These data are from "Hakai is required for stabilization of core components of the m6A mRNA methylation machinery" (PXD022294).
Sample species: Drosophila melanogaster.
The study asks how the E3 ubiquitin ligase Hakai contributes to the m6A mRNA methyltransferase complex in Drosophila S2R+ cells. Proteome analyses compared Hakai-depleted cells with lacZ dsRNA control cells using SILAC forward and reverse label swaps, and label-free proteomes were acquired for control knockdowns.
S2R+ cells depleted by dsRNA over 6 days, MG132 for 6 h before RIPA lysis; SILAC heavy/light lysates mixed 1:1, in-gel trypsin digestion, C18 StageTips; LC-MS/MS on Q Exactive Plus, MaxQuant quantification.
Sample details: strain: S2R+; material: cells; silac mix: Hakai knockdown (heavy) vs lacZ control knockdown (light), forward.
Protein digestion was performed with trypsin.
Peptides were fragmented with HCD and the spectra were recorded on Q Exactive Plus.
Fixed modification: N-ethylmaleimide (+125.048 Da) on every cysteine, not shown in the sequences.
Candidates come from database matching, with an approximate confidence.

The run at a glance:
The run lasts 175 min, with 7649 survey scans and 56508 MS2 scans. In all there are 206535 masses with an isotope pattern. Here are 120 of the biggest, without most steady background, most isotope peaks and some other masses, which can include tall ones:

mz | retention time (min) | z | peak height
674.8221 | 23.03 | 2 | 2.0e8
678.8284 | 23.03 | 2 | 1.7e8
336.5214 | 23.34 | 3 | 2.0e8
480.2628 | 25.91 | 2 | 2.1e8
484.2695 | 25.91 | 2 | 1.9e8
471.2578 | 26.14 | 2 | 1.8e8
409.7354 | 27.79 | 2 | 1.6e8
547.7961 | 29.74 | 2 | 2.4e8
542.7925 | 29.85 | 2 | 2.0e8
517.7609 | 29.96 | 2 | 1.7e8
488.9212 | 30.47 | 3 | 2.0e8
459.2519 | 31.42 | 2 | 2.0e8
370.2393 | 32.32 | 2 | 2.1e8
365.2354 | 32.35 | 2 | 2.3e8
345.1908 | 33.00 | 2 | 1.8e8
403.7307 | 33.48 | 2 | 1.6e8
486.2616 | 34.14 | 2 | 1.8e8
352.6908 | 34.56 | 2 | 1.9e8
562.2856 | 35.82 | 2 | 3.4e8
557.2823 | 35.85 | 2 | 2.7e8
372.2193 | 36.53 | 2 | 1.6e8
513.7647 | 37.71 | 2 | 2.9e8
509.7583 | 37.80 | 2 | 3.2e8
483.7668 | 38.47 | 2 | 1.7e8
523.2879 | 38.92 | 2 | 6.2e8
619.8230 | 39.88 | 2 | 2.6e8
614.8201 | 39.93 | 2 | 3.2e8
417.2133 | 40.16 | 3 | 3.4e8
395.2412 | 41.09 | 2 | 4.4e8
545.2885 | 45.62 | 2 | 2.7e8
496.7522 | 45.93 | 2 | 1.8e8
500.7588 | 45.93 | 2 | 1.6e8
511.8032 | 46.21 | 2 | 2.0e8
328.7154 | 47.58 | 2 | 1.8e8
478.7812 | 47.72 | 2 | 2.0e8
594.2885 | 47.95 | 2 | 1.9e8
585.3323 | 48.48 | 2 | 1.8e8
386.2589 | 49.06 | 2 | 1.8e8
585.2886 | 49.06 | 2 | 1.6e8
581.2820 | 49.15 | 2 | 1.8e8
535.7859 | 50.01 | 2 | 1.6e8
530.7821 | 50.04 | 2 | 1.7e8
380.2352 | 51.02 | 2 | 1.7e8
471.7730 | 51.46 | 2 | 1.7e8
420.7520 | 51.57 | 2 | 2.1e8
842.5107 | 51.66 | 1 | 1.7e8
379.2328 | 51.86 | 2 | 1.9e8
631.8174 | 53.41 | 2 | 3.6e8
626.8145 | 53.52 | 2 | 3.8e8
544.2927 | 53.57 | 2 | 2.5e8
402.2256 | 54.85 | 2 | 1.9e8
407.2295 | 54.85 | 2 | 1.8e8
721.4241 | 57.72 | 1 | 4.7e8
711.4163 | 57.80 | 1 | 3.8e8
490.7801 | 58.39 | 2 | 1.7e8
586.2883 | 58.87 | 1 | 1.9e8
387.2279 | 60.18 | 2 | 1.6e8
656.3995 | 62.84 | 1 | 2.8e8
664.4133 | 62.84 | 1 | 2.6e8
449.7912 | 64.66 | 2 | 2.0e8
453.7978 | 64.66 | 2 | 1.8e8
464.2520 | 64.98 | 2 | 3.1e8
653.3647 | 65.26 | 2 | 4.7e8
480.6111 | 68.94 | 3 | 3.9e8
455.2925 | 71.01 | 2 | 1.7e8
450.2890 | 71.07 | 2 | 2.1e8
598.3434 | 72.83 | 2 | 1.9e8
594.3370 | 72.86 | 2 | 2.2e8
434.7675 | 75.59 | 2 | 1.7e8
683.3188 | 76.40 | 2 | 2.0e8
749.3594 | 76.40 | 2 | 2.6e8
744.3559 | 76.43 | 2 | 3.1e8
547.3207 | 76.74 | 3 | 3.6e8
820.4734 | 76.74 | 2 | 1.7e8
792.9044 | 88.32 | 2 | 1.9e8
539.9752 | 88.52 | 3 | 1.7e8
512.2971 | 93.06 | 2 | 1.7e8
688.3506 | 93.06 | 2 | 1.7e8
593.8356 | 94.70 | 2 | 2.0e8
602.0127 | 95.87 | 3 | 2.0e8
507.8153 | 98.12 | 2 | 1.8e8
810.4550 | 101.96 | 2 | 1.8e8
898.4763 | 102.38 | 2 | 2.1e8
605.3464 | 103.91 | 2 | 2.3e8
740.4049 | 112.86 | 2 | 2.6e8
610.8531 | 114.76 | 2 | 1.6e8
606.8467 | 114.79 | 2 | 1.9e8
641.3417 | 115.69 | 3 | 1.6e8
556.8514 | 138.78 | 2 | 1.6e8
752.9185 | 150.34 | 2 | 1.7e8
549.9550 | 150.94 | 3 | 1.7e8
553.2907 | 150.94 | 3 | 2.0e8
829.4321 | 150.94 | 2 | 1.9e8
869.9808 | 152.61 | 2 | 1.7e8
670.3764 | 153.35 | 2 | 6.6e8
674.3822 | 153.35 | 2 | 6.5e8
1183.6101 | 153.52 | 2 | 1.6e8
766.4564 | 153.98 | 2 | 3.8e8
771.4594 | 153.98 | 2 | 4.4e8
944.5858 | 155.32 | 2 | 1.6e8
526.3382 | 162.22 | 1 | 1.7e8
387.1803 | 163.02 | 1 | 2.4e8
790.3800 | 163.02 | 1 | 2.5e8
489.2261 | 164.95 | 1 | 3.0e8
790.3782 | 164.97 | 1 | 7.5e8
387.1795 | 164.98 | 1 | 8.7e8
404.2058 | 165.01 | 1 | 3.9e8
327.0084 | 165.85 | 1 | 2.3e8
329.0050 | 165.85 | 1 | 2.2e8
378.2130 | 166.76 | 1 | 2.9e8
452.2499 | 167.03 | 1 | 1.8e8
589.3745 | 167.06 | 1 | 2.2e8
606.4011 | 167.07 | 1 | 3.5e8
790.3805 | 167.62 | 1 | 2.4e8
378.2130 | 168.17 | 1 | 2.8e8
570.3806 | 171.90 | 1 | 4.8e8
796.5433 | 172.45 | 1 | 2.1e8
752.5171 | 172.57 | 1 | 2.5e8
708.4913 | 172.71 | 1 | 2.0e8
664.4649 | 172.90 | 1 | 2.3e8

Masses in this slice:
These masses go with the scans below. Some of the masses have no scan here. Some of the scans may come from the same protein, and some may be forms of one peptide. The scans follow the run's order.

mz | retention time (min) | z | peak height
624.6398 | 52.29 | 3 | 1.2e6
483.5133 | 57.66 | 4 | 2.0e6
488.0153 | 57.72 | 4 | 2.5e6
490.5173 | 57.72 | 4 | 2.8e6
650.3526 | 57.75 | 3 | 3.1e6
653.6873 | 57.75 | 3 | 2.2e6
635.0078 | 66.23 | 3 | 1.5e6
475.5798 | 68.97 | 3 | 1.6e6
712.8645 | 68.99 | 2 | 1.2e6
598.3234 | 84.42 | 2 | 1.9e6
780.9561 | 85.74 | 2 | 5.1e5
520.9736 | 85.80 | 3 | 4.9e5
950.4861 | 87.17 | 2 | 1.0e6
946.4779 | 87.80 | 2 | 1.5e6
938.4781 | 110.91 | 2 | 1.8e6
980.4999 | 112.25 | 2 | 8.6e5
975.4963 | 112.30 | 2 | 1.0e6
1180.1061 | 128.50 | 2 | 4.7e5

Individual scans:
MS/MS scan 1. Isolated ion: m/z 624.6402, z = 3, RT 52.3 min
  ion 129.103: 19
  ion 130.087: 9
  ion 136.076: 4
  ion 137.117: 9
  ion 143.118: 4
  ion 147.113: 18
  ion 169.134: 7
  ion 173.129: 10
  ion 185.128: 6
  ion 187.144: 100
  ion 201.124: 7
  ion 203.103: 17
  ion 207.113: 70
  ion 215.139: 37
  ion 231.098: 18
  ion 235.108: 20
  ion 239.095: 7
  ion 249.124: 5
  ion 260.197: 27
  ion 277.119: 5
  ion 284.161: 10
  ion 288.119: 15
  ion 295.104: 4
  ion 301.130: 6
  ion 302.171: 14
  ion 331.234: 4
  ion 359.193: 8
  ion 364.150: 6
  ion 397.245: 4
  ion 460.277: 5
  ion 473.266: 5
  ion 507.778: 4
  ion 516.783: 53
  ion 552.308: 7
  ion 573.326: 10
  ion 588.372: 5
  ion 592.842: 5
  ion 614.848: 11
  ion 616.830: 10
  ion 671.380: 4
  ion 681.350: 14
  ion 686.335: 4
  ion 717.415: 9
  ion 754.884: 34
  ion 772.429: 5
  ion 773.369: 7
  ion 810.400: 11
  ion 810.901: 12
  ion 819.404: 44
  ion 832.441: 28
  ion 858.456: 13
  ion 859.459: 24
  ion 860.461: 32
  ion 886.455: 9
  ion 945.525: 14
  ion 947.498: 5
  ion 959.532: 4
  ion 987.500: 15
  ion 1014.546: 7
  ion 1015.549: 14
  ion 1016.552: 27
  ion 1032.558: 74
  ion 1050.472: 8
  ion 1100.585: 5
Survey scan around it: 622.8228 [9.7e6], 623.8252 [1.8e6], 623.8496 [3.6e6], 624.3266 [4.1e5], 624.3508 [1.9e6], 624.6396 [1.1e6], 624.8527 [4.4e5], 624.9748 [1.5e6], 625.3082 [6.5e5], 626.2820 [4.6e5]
Explained peaks: 147.113 y1; 331.234 y3; 516.783 y10^2; 552.308 y11^2; 616.830 y12^2; 681.350 y13^2; 754.884 y14^2; 819.404 y15^2; 235.108 b2; 364.150 b3; 129.103 y1-H2O; 130.087 y1-NH3; 201.124 y2-NH3; 1015.549 y10-NH3; 507.778 y10-H2O^2; 810.400 y15-H2O^2; 207.113 a2; 185.128 int. IA; 249.124 int. FE-CO; 277.119 int. FE; 810.901 y15-H2O^2+i
Sequences that fit:
1) SFEFEEAGGSKKEDIAK (98%)
Protein: LD12115p (Dmel\CG7289, Q9VQ60)
Looks chimeric with: TLSIDEKAEIK, 2+, precursor 623.85. Ions: 215.139 b2; 260.197 y2; 302.171 b3; 460.277 y4; 588.372 y5; 717.415 y6; 832.441 y7; 858.456 b8; 945.525 y8; 987.500 b9; 1032.558 y9; 1100.585 b10

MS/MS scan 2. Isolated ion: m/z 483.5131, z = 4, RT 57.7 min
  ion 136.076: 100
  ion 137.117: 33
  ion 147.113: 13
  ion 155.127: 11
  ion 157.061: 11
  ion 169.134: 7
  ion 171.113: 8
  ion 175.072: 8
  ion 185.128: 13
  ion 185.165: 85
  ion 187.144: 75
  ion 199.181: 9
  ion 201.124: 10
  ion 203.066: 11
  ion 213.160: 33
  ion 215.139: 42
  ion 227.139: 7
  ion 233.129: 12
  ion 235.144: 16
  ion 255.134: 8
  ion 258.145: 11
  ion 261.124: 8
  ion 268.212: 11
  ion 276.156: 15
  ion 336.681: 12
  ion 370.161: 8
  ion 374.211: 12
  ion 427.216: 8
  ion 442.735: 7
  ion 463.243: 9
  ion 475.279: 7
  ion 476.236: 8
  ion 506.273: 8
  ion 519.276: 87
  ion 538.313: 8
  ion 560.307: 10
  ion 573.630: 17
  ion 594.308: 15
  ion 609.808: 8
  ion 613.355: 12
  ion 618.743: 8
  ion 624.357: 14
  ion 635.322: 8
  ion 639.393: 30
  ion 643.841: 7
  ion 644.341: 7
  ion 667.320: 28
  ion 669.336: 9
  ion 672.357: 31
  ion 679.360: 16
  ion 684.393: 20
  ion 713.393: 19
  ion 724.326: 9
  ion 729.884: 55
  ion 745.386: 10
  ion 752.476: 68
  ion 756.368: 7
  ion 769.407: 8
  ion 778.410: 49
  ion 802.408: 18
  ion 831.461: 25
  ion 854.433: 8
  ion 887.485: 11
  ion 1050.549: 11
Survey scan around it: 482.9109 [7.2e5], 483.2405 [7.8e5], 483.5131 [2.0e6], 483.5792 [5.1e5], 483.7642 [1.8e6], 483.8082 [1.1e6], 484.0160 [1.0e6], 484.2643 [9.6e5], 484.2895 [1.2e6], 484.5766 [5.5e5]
Explained peaks: 147.113 y1; 276.156 y2; 476.236 y4; 672.357 y6; 336.681 y6^2; 887.485 y8; 1050.549 y9; 594.308 y10^2; 643.841 y11^2; 679.360 y12^2; 729.884 y13^2; 778.410 y14^2; 519.276 y14^3; 573.630 y15^3; 213.160 b2; 258.145 y2-H2O; 635.322 y11-NH3^2; 769.407 y14-H2O^2; 185.165 a2; 171.113 int. AV; 233.129 int. YP-CO; 261.124 int. YP; 506.273 int. PTAVH; 669.336 int. PTAVHY; 136.076 immonium Y; 644.341 y11^2+i
Sequences that fit:
1) IVYPTAVHYSKPVAEEK (99%)
Protein: LD12115p (Dmel\CG7289, Q9VQ60)

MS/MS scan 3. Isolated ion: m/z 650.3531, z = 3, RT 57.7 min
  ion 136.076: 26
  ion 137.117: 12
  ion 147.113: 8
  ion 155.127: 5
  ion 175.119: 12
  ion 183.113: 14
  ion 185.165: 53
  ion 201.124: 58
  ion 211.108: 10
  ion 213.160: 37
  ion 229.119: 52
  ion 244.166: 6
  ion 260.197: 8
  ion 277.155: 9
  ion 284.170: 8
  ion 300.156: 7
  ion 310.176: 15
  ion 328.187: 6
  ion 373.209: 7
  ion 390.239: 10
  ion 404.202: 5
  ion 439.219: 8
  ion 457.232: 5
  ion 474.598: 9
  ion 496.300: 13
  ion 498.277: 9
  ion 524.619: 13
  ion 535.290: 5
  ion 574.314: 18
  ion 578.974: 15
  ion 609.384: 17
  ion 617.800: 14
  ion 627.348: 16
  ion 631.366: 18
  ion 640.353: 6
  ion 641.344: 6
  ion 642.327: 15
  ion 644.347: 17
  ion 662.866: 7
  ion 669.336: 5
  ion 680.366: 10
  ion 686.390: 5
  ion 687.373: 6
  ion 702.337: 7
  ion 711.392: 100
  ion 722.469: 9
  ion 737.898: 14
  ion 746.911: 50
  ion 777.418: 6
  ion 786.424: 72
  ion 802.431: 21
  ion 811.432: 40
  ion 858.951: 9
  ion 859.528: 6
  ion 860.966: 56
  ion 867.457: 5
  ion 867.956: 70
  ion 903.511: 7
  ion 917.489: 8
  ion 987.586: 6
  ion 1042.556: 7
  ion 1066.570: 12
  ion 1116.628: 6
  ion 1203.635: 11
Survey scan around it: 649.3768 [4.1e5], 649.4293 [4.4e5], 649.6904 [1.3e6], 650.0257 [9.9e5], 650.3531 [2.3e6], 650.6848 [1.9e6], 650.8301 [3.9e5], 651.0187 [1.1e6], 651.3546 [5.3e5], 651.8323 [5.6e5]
Explained peaks: 175.119 y1; 496.300 y4; 609.384 y5; 722.469 y6; 859.528 y7; 987.586 y8; 1116.628 y9; 627.348 y10^2; 662.866 y11^2; 711.392 y12^2; 746.911 y13^2; 811.432 y14^2; 860.966 y15^2; 574.314 y15^3; 229.119 b2; 328.187 b3; 457.232 b4; 802.431 y14-H2O^2; 211.108 b2-H2O; 310.176 b3-H2O; 439.219 b4-H2O; 201.124 a2; 644.347 precursor-H2O^3; 300.156 int. VEA
Sequences that fit:
1) EVVEAPAHEQHLIALHR (99%)
Protein: LD12115p (Dmel\CG7289, Q9VQ60)

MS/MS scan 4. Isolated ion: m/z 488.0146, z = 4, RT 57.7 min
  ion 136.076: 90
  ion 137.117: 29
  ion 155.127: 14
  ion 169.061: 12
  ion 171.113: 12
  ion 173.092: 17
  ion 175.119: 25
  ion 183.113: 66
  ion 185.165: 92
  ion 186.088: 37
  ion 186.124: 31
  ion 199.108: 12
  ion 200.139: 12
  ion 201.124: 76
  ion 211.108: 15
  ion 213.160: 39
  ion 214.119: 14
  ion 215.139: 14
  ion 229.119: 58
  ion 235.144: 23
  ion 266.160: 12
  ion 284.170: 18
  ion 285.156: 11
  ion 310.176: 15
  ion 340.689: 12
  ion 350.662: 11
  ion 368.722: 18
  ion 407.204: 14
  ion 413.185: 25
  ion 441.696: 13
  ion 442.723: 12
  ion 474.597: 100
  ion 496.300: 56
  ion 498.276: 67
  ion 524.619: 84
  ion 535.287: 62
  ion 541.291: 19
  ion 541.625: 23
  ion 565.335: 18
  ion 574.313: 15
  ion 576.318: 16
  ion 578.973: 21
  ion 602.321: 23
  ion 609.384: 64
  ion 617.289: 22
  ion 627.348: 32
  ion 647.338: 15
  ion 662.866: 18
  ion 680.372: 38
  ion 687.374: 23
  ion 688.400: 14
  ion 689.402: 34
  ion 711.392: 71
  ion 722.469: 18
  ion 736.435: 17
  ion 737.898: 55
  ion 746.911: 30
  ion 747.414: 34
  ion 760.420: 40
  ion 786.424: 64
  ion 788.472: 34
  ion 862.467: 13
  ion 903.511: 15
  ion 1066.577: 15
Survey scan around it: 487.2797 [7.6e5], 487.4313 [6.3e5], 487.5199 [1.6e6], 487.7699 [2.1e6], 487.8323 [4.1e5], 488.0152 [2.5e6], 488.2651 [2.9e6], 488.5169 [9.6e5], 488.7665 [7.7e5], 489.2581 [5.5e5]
The same neutral mass as scan 3, at another charge and at about the same time. The peaks in common include that scan's y4, y5, y6, y10^2, y11^2, y12^2, y13^2 and y15^3.
Explained peaks: 175.119 y1; 496.300 y4; 609.384 y5; 722.469 y6; 627.348 y10^2; 662.866 y11^2; 711.392 y12^2; 474.597 y12^3; 746.911 y13^2; 498.276 y13^3; 541.291 y14^3; 574.313 y15^3; 229.119 b2; 211.108 b2-H2O; 310.176 b3-H2O; 201.124 a2; 541.625 y14^3+i; 747.414 y13^2+i
Sequences that fit:
1) EVVEAPAHEQHLIALHR (99%)
Protein: LD12115p (Dmel\CG7289, Q9VQ60)

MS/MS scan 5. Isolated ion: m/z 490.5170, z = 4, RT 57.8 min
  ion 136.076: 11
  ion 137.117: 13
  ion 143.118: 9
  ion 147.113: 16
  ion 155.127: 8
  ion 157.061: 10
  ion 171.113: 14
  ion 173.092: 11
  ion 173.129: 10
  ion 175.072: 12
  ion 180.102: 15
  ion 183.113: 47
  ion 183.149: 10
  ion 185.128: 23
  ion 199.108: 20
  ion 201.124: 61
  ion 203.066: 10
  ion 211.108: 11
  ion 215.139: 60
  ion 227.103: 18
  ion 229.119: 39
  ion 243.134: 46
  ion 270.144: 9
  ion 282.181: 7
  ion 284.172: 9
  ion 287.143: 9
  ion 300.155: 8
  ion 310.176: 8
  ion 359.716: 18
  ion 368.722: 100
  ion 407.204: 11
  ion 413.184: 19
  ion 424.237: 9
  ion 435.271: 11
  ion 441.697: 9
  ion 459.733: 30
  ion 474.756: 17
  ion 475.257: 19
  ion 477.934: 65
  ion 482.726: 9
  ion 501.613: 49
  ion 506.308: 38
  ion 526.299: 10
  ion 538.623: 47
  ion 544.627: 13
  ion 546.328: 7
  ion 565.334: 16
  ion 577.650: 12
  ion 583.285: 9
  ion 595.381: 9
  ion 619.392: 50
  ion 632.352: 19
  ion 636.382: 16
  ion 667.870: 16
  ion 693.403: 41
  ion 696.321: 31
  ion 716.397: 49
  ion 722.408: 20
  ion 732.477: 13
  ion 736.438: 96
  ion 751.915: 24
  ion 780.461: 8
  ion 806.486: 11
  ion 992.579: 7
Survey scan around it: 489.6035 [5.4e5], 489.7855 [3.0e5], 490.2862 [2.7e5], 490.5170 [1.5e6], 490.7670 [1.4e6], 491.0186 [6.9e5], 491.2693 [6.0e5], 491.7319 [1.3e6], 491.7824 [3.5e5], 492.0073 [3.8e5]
Compared with scan 3, this peptide measures about 10.00 Da heavier. The peaks in common include that scan's b2. Moved by the same mass, divided by the ion's charge: scan 3's y4 to 506.308, y5 to 619.392, y6 to 732.477, y10^2 to 632.352, y11^2 to 667.870.
Explained peaks: 185.128 y1; 435.271 y3; 506.308 y4; 619.392 y5; 732.477 y6; 632.352 y10^2; 667.870 y11^2; 716.397 y12^2; 477.934 y12^3; 751.915 y13^2; 501.613 y13^3; 544.627 y14^3; 577.650 y15^3; 229.119 b2; 211.108 b2-H2O; 310.176 b3-H2O; 201.124 a2; 300.155 int. VEA
Sequences that fit:
1) EVVEAPAHEQHLIALHR[Label:13C(6)15N(4)] (99%)
Protein: LD12115p (Dmel\CG7289, Q9VQ60)

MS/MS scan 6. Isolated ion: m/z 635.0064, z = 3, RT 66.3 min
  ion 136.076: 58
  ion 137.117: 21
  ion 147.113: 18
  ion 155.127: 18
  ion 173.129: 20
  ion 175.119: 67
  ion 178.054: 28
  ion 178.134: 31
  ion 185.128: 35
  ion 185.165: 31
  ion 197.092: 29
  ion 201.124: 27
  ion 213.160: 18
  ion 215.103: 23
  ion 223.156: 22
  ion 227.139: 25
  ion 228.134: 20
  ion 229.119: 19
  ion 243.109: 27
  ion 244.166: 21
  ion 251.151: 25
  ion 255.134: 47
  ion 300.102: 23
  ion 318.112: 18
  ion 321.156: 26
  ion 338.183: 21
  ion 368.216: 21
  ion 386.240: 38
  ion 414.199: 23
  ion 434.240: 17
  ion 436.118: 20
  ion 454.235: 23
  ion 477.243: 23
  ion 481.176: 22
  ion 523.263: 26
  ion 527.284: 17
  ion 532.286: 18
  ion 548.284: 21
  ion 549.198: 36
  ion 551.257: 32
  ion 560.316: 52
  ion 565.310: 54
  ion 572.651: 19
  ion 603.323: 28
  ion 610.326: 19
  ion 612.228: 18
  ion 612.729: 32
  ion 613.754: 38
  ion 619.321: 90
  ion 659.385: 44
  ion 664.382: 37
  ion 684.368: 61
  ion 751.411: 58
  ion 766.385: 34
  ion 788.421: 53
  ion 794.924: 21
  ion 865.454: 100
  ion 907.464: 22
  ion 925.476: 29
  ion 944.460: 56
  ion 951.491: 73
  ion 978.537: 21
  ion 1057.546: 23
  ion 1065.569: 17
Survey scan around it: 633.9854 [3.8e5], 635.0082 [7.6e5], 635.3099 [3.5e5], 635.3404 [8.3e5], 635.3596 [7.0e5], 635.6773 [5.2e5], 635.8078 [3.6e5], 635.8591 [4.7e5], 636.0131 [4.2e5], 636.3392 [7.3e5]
Explained peaks: 175.119 y1; 338.183 y2; 565.310 y4; 664.382 y5; 751.411 y6; 865.454 y7; 978.537 y8; 1065.569 y9; 610.326 y11^2; 386.240 b4; 684.368 b7; 925.476 b10; 321.156 y2-NH3; 434.240 y3-NH3; 548.284 y4-NH3; 907.464 b10-H2O; 454.235 b10-H2O^2; 136.076 immonium Y
Sequences that fit:
1) LGSKPSNPGSLNSVNIYR (99%)
Protein: LD12115p (Dmel\CG7289, Q9VQ60)

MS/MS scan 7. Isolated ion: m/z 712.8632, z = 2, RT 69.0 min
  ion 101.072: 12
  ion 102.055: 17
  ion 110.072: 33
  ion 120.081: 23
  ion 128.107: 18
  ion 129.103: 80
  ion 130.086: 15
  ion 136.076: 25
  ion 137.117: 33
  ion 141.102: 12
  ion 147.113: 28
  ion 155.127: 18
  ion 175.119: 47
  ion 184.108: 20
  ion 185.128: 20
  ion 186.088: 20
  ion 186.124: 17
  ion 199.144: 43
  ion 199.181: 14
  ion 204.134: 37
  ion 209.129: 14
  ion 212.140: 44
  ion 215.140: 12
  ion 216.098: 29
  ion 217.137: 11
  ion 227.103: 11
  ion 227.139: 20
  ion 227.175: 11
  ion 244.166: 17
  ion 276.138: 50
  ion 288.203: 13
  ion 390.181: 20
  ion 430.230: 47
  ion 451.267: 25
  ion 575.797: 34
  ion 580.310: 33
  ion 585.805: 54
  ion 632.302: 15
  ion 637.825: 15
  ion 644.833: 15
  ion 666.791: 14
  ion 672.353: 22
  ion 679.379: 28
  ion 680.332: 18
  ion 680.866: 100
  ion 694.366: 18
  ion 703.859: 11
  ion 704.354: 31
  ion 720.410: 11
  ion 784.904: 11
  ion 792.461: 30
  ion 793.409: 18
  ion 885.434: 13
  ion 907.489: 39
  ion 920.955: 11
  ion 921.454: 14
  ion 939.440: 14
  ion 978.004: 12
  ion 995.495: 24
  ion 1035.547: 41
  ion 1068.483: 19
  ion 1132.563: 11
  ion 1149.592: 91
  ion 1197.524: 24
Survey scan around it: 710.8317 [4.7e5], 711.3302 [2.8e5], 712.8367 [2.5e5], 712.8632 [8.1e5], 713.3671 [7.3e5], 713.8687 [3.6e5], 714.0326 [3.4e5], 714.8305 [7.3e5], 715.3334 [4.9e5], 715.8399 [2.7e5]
Explained peaks: 175.119 y1; 288.203 y2; 451.267 y3; 580.310 y4; 679.379 y5; 792.461 y6; 907.489 y7; 1035.547 y8; 1149.592 y9; 276.138 b2; 390.181 b3; 1132.563 y9-NH3; 212.140 b2-CH4SO; 680.866 precursor-CH4SO^2; 703.859 precursor-H2O^2; 704.354 precursor-NH3^2; 101.072 immonium Q; 102.055 immonium E; 136.076 immonium Y
Sequences that fit:
1) M[Oxidation]KNQDLVEYLR (99%)
Protein: Putative tRNA pseudouridine synthase Pus10 (Pus10, Q9VPK7)

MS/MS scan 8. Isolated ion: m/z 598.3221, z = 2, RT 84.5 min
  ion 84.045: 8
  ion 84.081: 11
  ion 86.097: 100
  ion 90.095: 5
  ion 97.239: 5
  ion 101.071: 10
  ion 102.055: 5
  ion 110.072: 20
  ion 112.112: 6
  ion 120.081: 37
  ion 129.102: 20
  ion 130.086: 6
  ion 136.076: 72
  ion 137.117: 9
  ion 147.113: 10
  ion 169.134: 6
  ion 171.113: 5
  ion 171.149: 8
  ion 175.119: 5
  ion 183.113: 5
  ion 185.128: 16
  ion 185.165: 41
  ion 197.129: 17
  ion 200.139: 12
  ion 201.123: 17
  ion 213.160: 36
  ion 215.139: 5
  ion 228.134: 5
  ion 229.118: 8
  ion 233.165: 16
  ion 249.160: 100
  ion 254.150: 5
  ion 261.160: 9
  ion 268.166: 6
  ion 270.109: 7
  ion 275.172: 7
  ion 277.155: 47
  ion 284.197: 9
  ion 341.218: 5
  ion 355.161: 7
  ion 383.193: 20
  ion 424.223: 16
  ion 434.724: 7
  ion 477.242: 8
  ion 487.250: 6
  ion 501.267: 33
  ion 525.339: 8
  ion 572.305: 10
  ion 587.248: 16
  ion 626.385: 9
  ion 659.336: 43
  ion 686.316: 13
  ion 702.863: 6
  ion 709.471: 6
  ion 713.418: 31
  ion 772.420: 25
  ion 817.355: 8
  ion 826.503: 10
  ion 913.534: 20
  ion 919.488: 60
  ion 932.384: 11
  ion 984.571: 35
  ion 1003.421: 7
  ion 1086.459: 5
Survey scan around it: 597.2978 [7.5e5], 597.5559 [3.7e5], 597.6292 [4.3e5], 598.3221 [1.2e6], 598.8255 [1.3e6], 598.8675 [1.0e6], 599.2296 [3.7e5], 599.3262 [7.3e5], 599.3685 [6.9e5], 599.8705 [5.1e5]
Explained peaks: 147.113 y1; 275.172 y2; 501.267 y4; 572.305 y5; 659.336 y6; 772.420 y7; 919.488 y8; 277.155 b2; 424.223 b3; 129.102 y1-H2O; 130.086 y1-NH3; 249.160 a2; 183.113 int. LS-H2O; 201.123 int. LS; 233.165 int. IF-CO; 261.160 int. IF; 355.161 int. PEQ; 84.045 immonium E-H2O; 84.081 immonium K-NH3; 86.097 immonium L/I; 101.071 immonium Q; 102.055 immonium E; 120.081 immonium F; 136.076 immonium Y
Sequences that fit:
1) YIFLSAPEQK (95%)
Protein: LD12115p (Dmel\CG7289, Q9VQ60)

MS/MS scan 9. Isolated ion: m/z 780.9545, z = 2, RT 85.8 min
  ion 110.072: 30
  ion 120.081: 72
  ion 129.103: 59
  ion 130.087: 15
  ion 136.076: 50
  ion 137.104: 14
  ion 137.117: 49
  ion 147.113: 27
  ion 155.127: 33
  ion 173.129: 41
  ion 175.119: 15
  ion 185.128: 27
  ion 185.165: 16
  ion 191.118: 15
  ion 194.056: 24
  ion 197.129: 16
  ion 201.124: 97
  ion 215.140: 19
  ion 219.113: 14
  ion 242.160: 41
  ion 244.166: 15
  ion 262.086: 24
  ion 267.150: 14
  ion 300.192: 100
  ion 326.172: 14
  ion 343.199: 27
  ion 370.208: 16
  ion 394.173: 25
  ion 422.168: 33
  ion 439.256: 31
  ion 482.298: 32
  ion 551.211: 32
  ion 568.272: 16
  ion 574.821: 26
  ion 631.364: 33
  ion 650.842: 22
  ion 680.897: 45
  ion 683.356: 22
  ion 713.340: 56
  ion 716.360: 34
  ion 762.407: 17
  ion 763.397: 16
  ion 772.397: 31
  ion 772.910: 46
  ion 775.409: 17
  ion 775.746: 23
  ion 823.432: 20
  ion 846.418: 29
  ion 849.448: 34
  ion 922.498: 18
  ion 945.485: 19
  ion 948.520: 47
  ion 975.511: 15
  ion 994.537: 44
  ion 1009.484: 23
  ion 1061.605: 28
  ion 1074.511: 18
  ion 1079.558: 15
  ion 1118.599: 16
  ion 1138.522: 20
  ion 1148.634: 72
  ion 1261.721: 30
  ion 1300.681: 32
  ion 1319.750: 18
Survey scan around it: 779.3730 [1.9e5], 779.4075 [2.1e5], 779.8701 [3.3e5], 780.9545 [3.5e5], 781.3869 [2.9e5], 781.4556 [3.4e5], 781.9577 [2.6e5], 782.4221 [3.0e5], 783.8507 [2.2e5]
Explained peaks: 155.127 y1; 242.160 y2; 713.340 y6; 849.448 y7; 948.520 y8; 1061.605 y9; 1148.634 y10; 574.821 y10^2; 1261.721 y11; 631.364 y11^2; 680.897 y12^2; 201.124 b2; 300.192 b3; 1319.750 b12; 137.117 y1-H2O; 482.298 b5-H2O; 173.129 a2
Sequences that fit:
1) SIVISIVK[Label:13C(6)15N(2)]PQMDSK[Label:13C(6)15N(2)] (99%)
Protein: LD12115p (Dmel\CG7289, Q9VQ60)

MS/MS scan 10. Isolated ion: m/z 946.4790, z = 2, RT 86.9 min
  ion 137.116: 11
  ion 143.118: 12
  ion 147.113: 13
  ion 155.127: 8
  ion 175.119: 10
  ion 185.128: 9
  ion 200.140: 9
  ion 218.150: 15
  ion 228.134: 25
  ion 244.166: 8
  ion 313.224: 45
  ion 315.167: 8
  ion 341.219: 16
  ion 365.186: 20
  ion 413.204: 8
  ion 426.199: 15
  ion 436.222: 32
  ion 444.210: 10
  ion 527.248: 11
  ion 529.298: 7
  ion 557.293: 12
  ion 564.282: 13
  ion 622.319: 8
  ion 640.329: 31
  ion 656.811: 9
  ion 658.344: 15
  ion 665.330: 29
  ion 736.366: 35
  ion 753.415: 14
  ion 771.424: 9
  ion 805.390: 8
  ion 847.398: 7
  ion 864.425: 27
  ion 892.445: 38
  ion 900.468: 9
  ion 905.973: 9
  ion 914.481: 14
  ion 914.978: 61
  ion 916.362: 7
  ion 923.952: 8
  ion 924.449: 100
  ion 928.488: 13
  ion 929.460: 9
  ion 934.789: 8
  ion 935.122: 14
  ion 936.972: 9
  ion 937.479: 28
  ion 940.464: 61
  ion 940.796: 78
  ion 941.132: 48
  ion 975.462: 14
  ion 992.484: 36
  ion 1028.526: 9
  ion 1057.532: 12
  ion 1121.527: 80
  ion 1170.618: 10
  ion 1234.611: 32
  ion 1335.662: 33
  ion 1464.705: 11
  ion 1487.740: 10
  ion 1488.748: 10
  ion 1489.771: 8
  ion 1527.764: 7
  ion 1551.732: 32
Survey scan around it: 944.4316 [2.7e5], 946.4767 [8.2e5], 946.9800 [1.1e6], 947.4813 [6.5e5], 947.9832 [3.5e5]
Explained peaks: 147.113 y1; 218.150 y2; 365.186 y3; 436.222 y4; 564.282 y5; 665.330 y6; 736.366 y7; 864.425 y8; 992.484 y9; 1121.527 y10; 1234.611 y11; 1335.662 y12; 1464.705 y13; 1551.732 y14; 228.134 b3; 341.219 b4; 557.293 b6; 658.344 b7; 771.424 b8; 900.468 b9; 1028.526 b10; 1527.764 b15; 847.398 y8-NH3; 928.488 y9-CH4SO; 975.462 y9-NH3; 1057.532 y10-CH4SO; 1170.618 y11-CH4SO; 1487.740 y14-CH4SO; 640.329 b7-H2O; 753.415 b8-H2O; 143.118 a2; 200.140 a3; 313.224 a4; 529.298 a6; 914.481 precursor-CH4SO^2; 937.479 precursor-H2O^2; 315.167 int. GGIS; 1488.748 y14-CH4SO+i
Sequences that fit:
1) IGGISETIEQQATQAM[Oxidation]AK (99%)
Protein: LD12115p (Dmel\CG7289, Q9VQ60)

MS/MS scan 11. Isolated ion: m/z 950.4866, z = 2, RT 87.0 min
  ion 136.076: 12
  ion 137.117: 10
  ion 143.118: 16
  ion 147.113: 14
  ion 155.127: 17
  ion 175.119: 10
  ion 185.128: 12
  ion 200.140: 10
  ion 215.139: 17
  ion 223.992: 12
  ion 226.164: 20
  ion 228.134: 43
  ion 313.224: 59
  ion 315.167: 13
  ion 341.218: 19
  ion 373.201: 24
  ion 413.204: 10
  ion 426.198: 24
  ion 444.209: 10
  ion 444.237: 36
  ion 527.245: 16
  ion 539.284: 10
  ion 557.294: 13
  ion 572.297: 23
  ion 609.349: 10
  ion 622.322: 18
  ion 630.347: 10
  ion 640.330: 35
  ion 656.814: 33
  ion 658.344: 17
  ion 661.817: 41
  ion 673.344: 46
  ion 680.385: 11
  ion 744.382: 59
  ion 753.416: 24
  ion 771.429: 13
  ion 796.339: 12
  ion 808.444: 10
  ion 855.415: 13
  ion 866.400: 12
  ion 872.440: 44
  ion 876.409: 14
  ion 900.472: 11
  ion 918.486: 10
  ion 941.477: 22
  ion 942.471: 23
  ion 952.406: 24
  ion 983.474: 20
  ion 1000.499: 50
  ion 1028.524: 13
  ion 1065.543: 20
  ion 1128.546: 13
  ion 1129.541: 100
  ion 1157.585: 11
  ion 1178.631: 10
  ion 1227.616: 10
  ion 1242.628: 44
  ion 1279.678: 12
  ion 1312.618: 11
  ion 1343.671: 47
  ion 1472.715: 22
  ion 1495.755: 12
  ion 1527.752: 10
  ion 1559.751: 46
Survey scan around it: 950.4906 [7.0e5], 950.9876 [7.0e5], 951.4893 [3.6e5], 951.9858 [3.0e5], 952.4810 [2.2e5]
Relative to scan 10, this peptide measures about 8.02 Da heavier. Recurring here: that scan's b3, b4, b6, b7, b8, b9, b10 and b15. Moved by the same mass: scan 10's y1 to 155.127, y2 to 226.164, y3 to 373.201, y4 to 444.237, y5 to 572.297.
Explained peaks: 155.127 y1; 226.164 y2; 373.201 y3; 444.237 y4; 572.297 y5; 673.344 y6; 744.382 y7; 872.440 y8; 1000.499 y9; 1129.541 y10; 1242.628 y11; 1343.671 y12; 1472.715 y13; 1559.751 y14; 228.134 b3; 341.218 b4; 557.294 b6; 658.344 b7; 771.429 b8; 900.472 b9; 1028.524 b10; 1227.616 b12; 1527.752 b15; 137.117 y1-H2O; 609.349 y6-CH4SO; 680.385 y7-CH4SO; 808.444 y8-CH4SO; 855.415 y8-NH3; 983.474 y9-NH3; 1065.543 y10-CH4SO; 1178.631 y11-CH4SO; 1279.678 y12-CH4SO; 1495.755 y14-CH4SO; 539.284 b6-H2O; 640.330 b7-H2O; 753.416 b8-H2O; 143.118 a2; 200.140 a3; 313.224 a4; 630.347 a7; 918.486 precursor-CH4SO^2; 941.477 precursor-H2O^2; 215.139 int. TI; 315.167 int. GGIS
Sequences that fit:
1) IGGISETIEQQATQAM[Oxidation]AK[Label:13C(6)15N(2)] (99%)
Protein: LD12115p (Dmel\CG7289, Q9VQ60)

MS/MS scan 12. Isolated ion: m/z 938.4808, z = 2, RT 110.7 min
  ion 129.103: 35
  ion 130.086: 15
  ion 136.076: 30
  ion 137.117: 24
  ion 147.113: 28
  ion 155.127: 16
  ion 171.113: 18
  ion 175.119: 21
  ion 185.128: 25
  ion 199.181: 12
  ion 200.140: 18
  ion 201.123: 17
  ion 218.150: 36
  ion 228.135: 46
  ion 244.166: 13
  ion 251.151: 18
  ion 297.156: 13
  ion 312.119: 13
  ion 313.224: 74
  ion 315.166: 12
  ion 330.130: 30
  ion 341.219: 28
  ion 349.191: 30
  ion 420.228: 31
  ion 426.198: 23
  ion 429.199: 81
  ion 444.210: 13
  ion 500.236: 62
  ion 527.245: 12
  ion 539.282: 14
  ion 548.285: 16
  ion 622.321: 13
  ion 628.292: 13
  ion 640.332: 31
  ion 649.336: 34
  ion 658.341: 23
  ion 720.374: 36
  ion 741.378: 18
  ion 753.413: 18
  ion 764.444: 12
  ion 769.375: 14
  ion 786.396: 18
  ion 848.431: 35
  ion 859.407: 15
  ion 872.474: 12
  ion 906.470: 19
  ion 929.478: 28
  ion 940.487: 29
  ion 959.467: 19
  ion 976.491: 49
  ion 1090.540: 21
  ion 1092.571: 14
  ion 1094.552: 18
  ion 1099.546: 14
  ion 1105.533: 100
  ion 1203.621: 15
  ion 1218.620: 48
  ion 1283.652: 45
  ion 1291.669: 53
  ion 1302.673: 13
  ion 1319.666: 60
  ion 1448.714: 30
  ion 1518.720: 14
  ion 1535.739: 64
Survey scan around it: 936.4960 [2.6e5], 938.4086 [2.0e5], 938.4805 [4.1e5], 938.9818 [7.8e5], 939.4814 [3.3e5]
Compared with scan 10, the neutral mass is about 16.00 Da lighter. The peaks in common include that scan's b3, b4, b7, y1 and y2. Shifted by that mass: scan 10's y3 to 349.191, y4 to 420.228, y5 to 548.285, y6 to 649.336, y7 to 720.374.
Explained peaks: 147.113 y1; 218.150 y2; 349.191 y3; 420.228 y4; 548.285 y5; 649.336 y6; 720.374 y7; 848.431 y8; 976.491 y9; 1105.533 y10; 1218.620 y11; 1319.666 y12; 1448.714 y13; 1535.739 y14; 171.113 b2; 228.135 b3; 341.219 b4; 658.341 b7; 129.103 y1-H2O; 130.086 y1-NH3; 201.123 y2-NH3; 959.467 y9-NH3; 1518.720 y14-NH3; 539.282 b6-H2O; 640.332 b7-H2O; 753.413 b8-H2O; 200.140 a3; 313.224 a4; 929.478 precursor-H2O^2; 315.166 int. GGIS
Sequences that fit:
1) IGGISETIEQQATQAMAK (99%)
Protein: LD12115p (Dmel\CG7289, Q9VQ60)

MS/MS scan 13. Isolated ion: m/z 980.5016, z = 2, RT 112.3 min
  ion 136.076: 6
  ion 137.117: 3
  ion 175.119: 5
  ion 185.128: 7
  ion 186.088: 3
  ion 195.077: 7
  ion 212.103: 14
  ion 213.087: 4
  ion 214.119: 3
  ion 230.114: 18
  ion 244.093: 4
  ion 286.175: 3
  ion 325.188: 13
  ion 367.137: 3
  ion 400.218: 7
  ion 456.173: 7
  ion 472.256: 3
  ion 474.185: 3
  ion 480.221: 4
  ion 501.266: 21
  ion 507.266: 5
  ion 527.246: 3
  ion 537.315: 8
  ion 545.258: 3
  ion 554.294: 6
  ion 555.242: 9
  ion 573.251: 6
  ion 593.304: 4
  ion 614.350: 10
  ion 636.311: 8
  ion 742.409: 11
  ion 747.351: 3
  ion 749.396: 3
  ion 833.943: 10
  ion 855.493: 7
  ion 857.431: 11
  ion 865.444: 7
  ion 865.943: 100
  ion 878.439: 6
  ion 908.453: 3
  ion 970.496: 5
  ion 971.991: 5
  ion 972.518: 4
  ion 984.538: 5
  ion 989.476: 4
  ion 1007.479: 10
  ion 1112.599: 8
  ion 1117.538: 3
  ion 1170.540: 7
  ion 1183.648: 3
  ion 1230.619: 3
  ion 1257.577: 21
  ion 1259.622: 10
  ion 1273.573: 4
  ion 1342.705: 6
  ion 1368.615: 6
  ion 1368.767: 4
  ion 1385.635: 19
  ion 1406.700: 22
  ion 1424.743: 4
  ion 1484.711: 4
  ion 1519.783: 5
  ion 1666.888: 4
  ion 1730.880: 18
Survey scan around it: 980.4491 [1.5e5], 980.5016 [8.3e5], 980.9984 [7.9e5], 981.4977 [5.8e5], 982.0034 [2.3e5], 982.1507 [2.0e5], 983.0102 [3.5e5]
Explained peaks: 185.128 y1; 286.175 y2; 400.218 y3; 501.266 y4; 614.350 y5; 742.409 y6; 855.493 y7; 984.538 y8; 1112.599 y9; 1259.622 y10; 1406.700 y11; 1519.783 y12; 1730.880 y14; 865.943 y14^2; 230.114 b2; 554.294 b5; 1342.705 y11-CH4SO; 1666.888 y14-CH4SO; 833.943 y14-CH4SO^2; 857.431 y14-NH3^2; 212.103 b2-H2O; 213.087 b2-NH3; 971.991 precursor-NH3^2; 325.188 int. PNI; 472.256 int. PNIF; 747.351 int. PNIFM[Oxidation]Q
Sequences that fit:
1) TQPNIFM[Oxidation]QELQITNTR[Label:13C(6)15N(4)] (99%)
Protein: LD12115p (Dmel\CG7289, Q9VQ60)

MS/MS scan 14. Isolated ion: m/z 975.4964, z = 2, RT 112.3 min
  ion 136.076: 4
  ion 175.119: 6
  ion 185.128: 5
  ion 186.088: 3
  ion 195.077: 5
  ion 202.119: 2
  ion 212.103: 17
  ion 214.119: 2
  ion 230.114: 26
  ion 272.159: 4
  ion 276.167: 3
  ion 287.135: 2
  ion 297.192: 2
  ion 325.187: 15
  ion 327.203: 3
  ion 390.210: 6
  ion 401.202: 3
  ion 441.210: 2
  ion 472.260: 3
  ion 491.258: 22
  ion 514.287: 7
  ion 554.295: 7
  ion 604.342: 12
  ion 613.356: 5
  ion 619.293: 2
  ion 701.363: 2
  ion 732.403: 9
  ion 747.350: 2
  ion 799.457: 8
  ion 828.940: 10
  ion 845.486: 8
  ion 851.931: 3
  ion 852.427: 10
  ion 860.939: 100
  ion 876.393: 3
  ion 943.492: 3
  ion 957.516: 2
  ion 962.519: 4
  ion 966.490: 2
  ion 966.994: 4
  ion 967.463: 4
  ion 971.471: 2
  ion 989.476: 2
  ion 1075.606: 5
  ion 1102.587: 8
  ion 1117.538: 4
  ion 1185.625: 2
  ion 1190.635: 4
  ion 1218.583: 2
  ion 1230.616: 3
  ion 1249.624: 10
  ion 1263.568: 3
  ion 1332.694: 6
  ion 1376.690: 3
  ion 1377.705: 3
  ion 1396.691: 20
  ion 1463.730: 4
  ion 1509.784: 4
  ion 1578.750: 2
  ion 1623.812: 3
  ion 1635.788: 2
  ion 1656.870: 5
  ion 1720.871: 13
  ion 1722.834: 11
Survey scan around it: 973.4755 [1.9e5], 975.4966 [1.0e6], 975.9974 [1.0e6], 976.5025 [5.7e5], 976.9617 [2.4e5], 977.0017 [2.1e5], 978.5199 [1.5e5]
Compared with scan 13, the neutral mass is about 10.01 Da lighter. The peaks in common include scan 13's b2 and b5. Moved by the same mass: scan 13's y1 to 175.119, y2 to 276.167, y3 to 390.210, y4 to 491.258, y5 to 604.342.
Explained peaks: 175.119 y1; 276.167 y2; 390.210 y3; 491.258 y4; 604.342 y5; 732.403 y6; 845.486 y7; 1102.587 y9; 1249.624 y10; 1396.691 y11; 1509.784 y12; 1623.812 y13; 1720.871 y14; 860.939 y14^2; 230.114 b2; 441.210 b4; 554.295 b5; 701.363 b6; 1218.583 b10; 1185.625 y10-CH4SO; 1332.694 y11-CH4SO; 1656.870 y14-CH4SO; 828.940 y14-CH4SO^2; 851.931 y14-H2O^2; 852.427 y14-NH3^2; 212.103 b2-H2O; 202.119 a2; 943.492 precursor-CH4SO^2; 966.490 precursor-H2O^2; 325.187 int. PNI; 472.260 int. PNIF; 619.293 int. PNIFM[Oxidation]; 747.350 int. PNIFM[Oxidation]Q; 966.994 precursor-H2O^2+i
Sequences that fit:
1) TQPNIFM[Oxidation]QELQITNTR (99%)
Protein: LD12115p (Dmel\CG7289, Q9VQ60)

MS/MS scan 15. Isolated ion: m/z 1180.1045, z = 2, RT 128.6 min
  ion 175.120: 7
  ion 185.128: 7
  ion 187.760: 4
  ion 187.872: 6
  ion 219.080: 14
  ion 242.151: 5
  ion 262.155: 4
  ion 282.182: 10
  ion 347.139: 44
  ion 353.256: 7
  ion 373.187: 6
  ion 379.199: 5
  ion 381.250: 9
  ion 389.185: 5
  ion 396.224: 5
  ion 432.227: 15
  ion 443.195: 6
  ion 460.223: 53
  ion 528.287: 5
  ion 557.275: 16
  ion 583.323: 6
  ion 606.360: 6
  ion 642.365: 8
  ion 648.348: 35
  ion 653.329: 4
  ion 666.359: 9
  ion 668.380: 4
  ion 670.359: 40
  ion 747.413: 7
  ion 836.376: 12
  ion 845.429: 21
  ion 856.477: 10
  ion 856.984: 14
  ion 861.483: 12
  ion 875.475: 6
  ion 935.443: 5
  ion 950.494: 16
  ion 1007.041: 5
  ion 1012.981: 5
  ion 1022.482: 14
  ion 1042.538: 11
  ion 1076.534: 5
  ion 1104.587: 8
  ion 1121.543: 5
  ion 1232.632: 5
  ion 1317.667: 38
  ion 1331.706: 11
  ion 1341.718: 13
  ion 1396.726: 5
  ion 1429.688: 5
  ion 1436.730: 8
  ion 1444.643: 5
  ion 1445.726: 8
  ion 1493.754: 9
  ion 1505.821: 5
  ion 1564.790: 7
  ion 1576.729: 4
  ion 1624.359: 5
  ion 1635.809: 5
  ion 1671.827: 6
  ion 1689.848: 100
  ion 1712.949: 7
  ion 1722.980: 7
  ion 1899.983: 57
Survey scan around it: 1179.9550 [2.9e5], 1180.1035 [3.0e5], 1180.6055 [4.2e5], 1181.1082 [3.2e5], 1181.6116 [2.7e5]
Explained peaks: 836.376 y10; 935.443 y11; 1022.482 y12; 1121.543 y13; 1317.667 y15; 1445.726 y16; 1689.848 y18; 845.429 y18^2; 1899.983 y20; 950.494 y20^2; 1007.041 y21^2; 219.080 b2; 347.139 b3; 460.223 b4; 557.275 b5; 670.359 b6; 1042.538 b9; 1671.827 y18-H2O; 396.224 b4-CH4SO; 443.195 b4-NH3; 606.360 b6-CH4SO; 653.329 b6-NH3; 1505.821 b14-H2O; 432.227 a4; 642.365 a6; 242.151 int. QL; 373.187 int. PFQ; 389.185 int. M[Oxidation]QL; 583.323 int. PIPFQ; 668.380 int. PFQPVV
Sequences that fit:
1) AM[Oxidation]QLPIPFQPVVSVSGGSASGGEK (90%)
Protein: LD12115p (Dmel\CG7289, Q9VQ60)

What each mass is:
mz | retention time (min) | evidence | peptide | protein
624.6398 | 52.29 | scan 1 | SFEFEEAGGSKKEDIAK | LD12115p (Q9VQ60)
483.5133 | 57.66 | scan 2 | IVYPTAVHYSKPVAEEK | LD12115p (Q9VQ60)
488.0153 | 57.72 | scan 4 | EVVEAPAHEQHLIALHR | LD12115p (Q9VQ60)
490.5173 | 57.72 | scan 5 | EVVEAPAHEQHLIALHR[Label:13C(6)15N(4)] | LD12115p (Q9VQ60)
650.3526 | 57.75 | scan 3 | EVVEAPAHEQHLIALHR | LD12115p (Q9VQ60)
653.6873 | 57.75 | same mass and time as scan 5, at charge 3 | EVVEAPAHEQHLIALHR[Label:13C(6)15N(4)] | LD12115p (Q9VQ60)
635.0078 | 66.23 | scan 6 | LGSKPSNPGSLNSVNIYR | LD12115p (Q9VQ60)
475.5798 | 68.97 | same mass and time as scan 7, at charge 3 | M[Oxidation]KNQDLVEYLR | Pus10
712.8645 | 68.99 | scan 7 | M[Oxidation]KNQDLVEYLR | Pus10
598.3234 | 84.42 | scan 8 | YIFLSAPEQK | LD12115p (Q9VQ60)
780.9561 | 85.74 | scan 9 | SIVISIVK[Label:13C(6)15N(2)]PQMDSK[Label:13C(6)15N(2)] | LD12115p (Q9VQ60)
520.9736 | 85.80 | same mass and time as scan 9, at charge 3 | SIVISIVK[Label:13C(6)15N(2)]PQMDSK[Label:13C(6)15N(2)] | LD12115p (Q9VQ60)
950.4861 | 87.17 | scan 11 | IGGISETIEQQATQAM[Oxidation]AK[Label:13C(6)15N(2)] | LD12115p (Q9VQ60)
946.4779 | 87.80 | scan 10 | IGGISETIEQQATQAM[Oxidation]AK | LD12115p (Q9VQ60)
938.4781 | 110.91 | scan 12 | IGGISETIEQQATQAMAK | LD12115p (Q9VQ60)
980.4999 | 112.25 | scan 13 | TQPNIFM[Oxidation]QELQITNTR[Label:13C(6)15N(4)] | LD12115p (Q9VQ60)
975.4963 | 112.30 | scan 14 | TQPNIFM[Oxidation]QELQITNTR | LD12115p (Q9VQ60)
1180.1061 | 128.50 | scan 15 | AM[Oxidation]QLPIPFQPVVSVSGGSASGGEK | LD12115p (Q9VQ60)

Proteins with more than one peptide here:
- Scans 1, 2, 3, 4, 5, 6, 8, 9, 10, 11, 12, 13, 14 and 15: 9 peptides of LD12115p (Dmel\CG7289, Q9VQ60). These scans cover residues 53-62, 127-150, 182-197, 253-266, 277-311, 316-333, 377-393 and 572-588 of its 637 residues.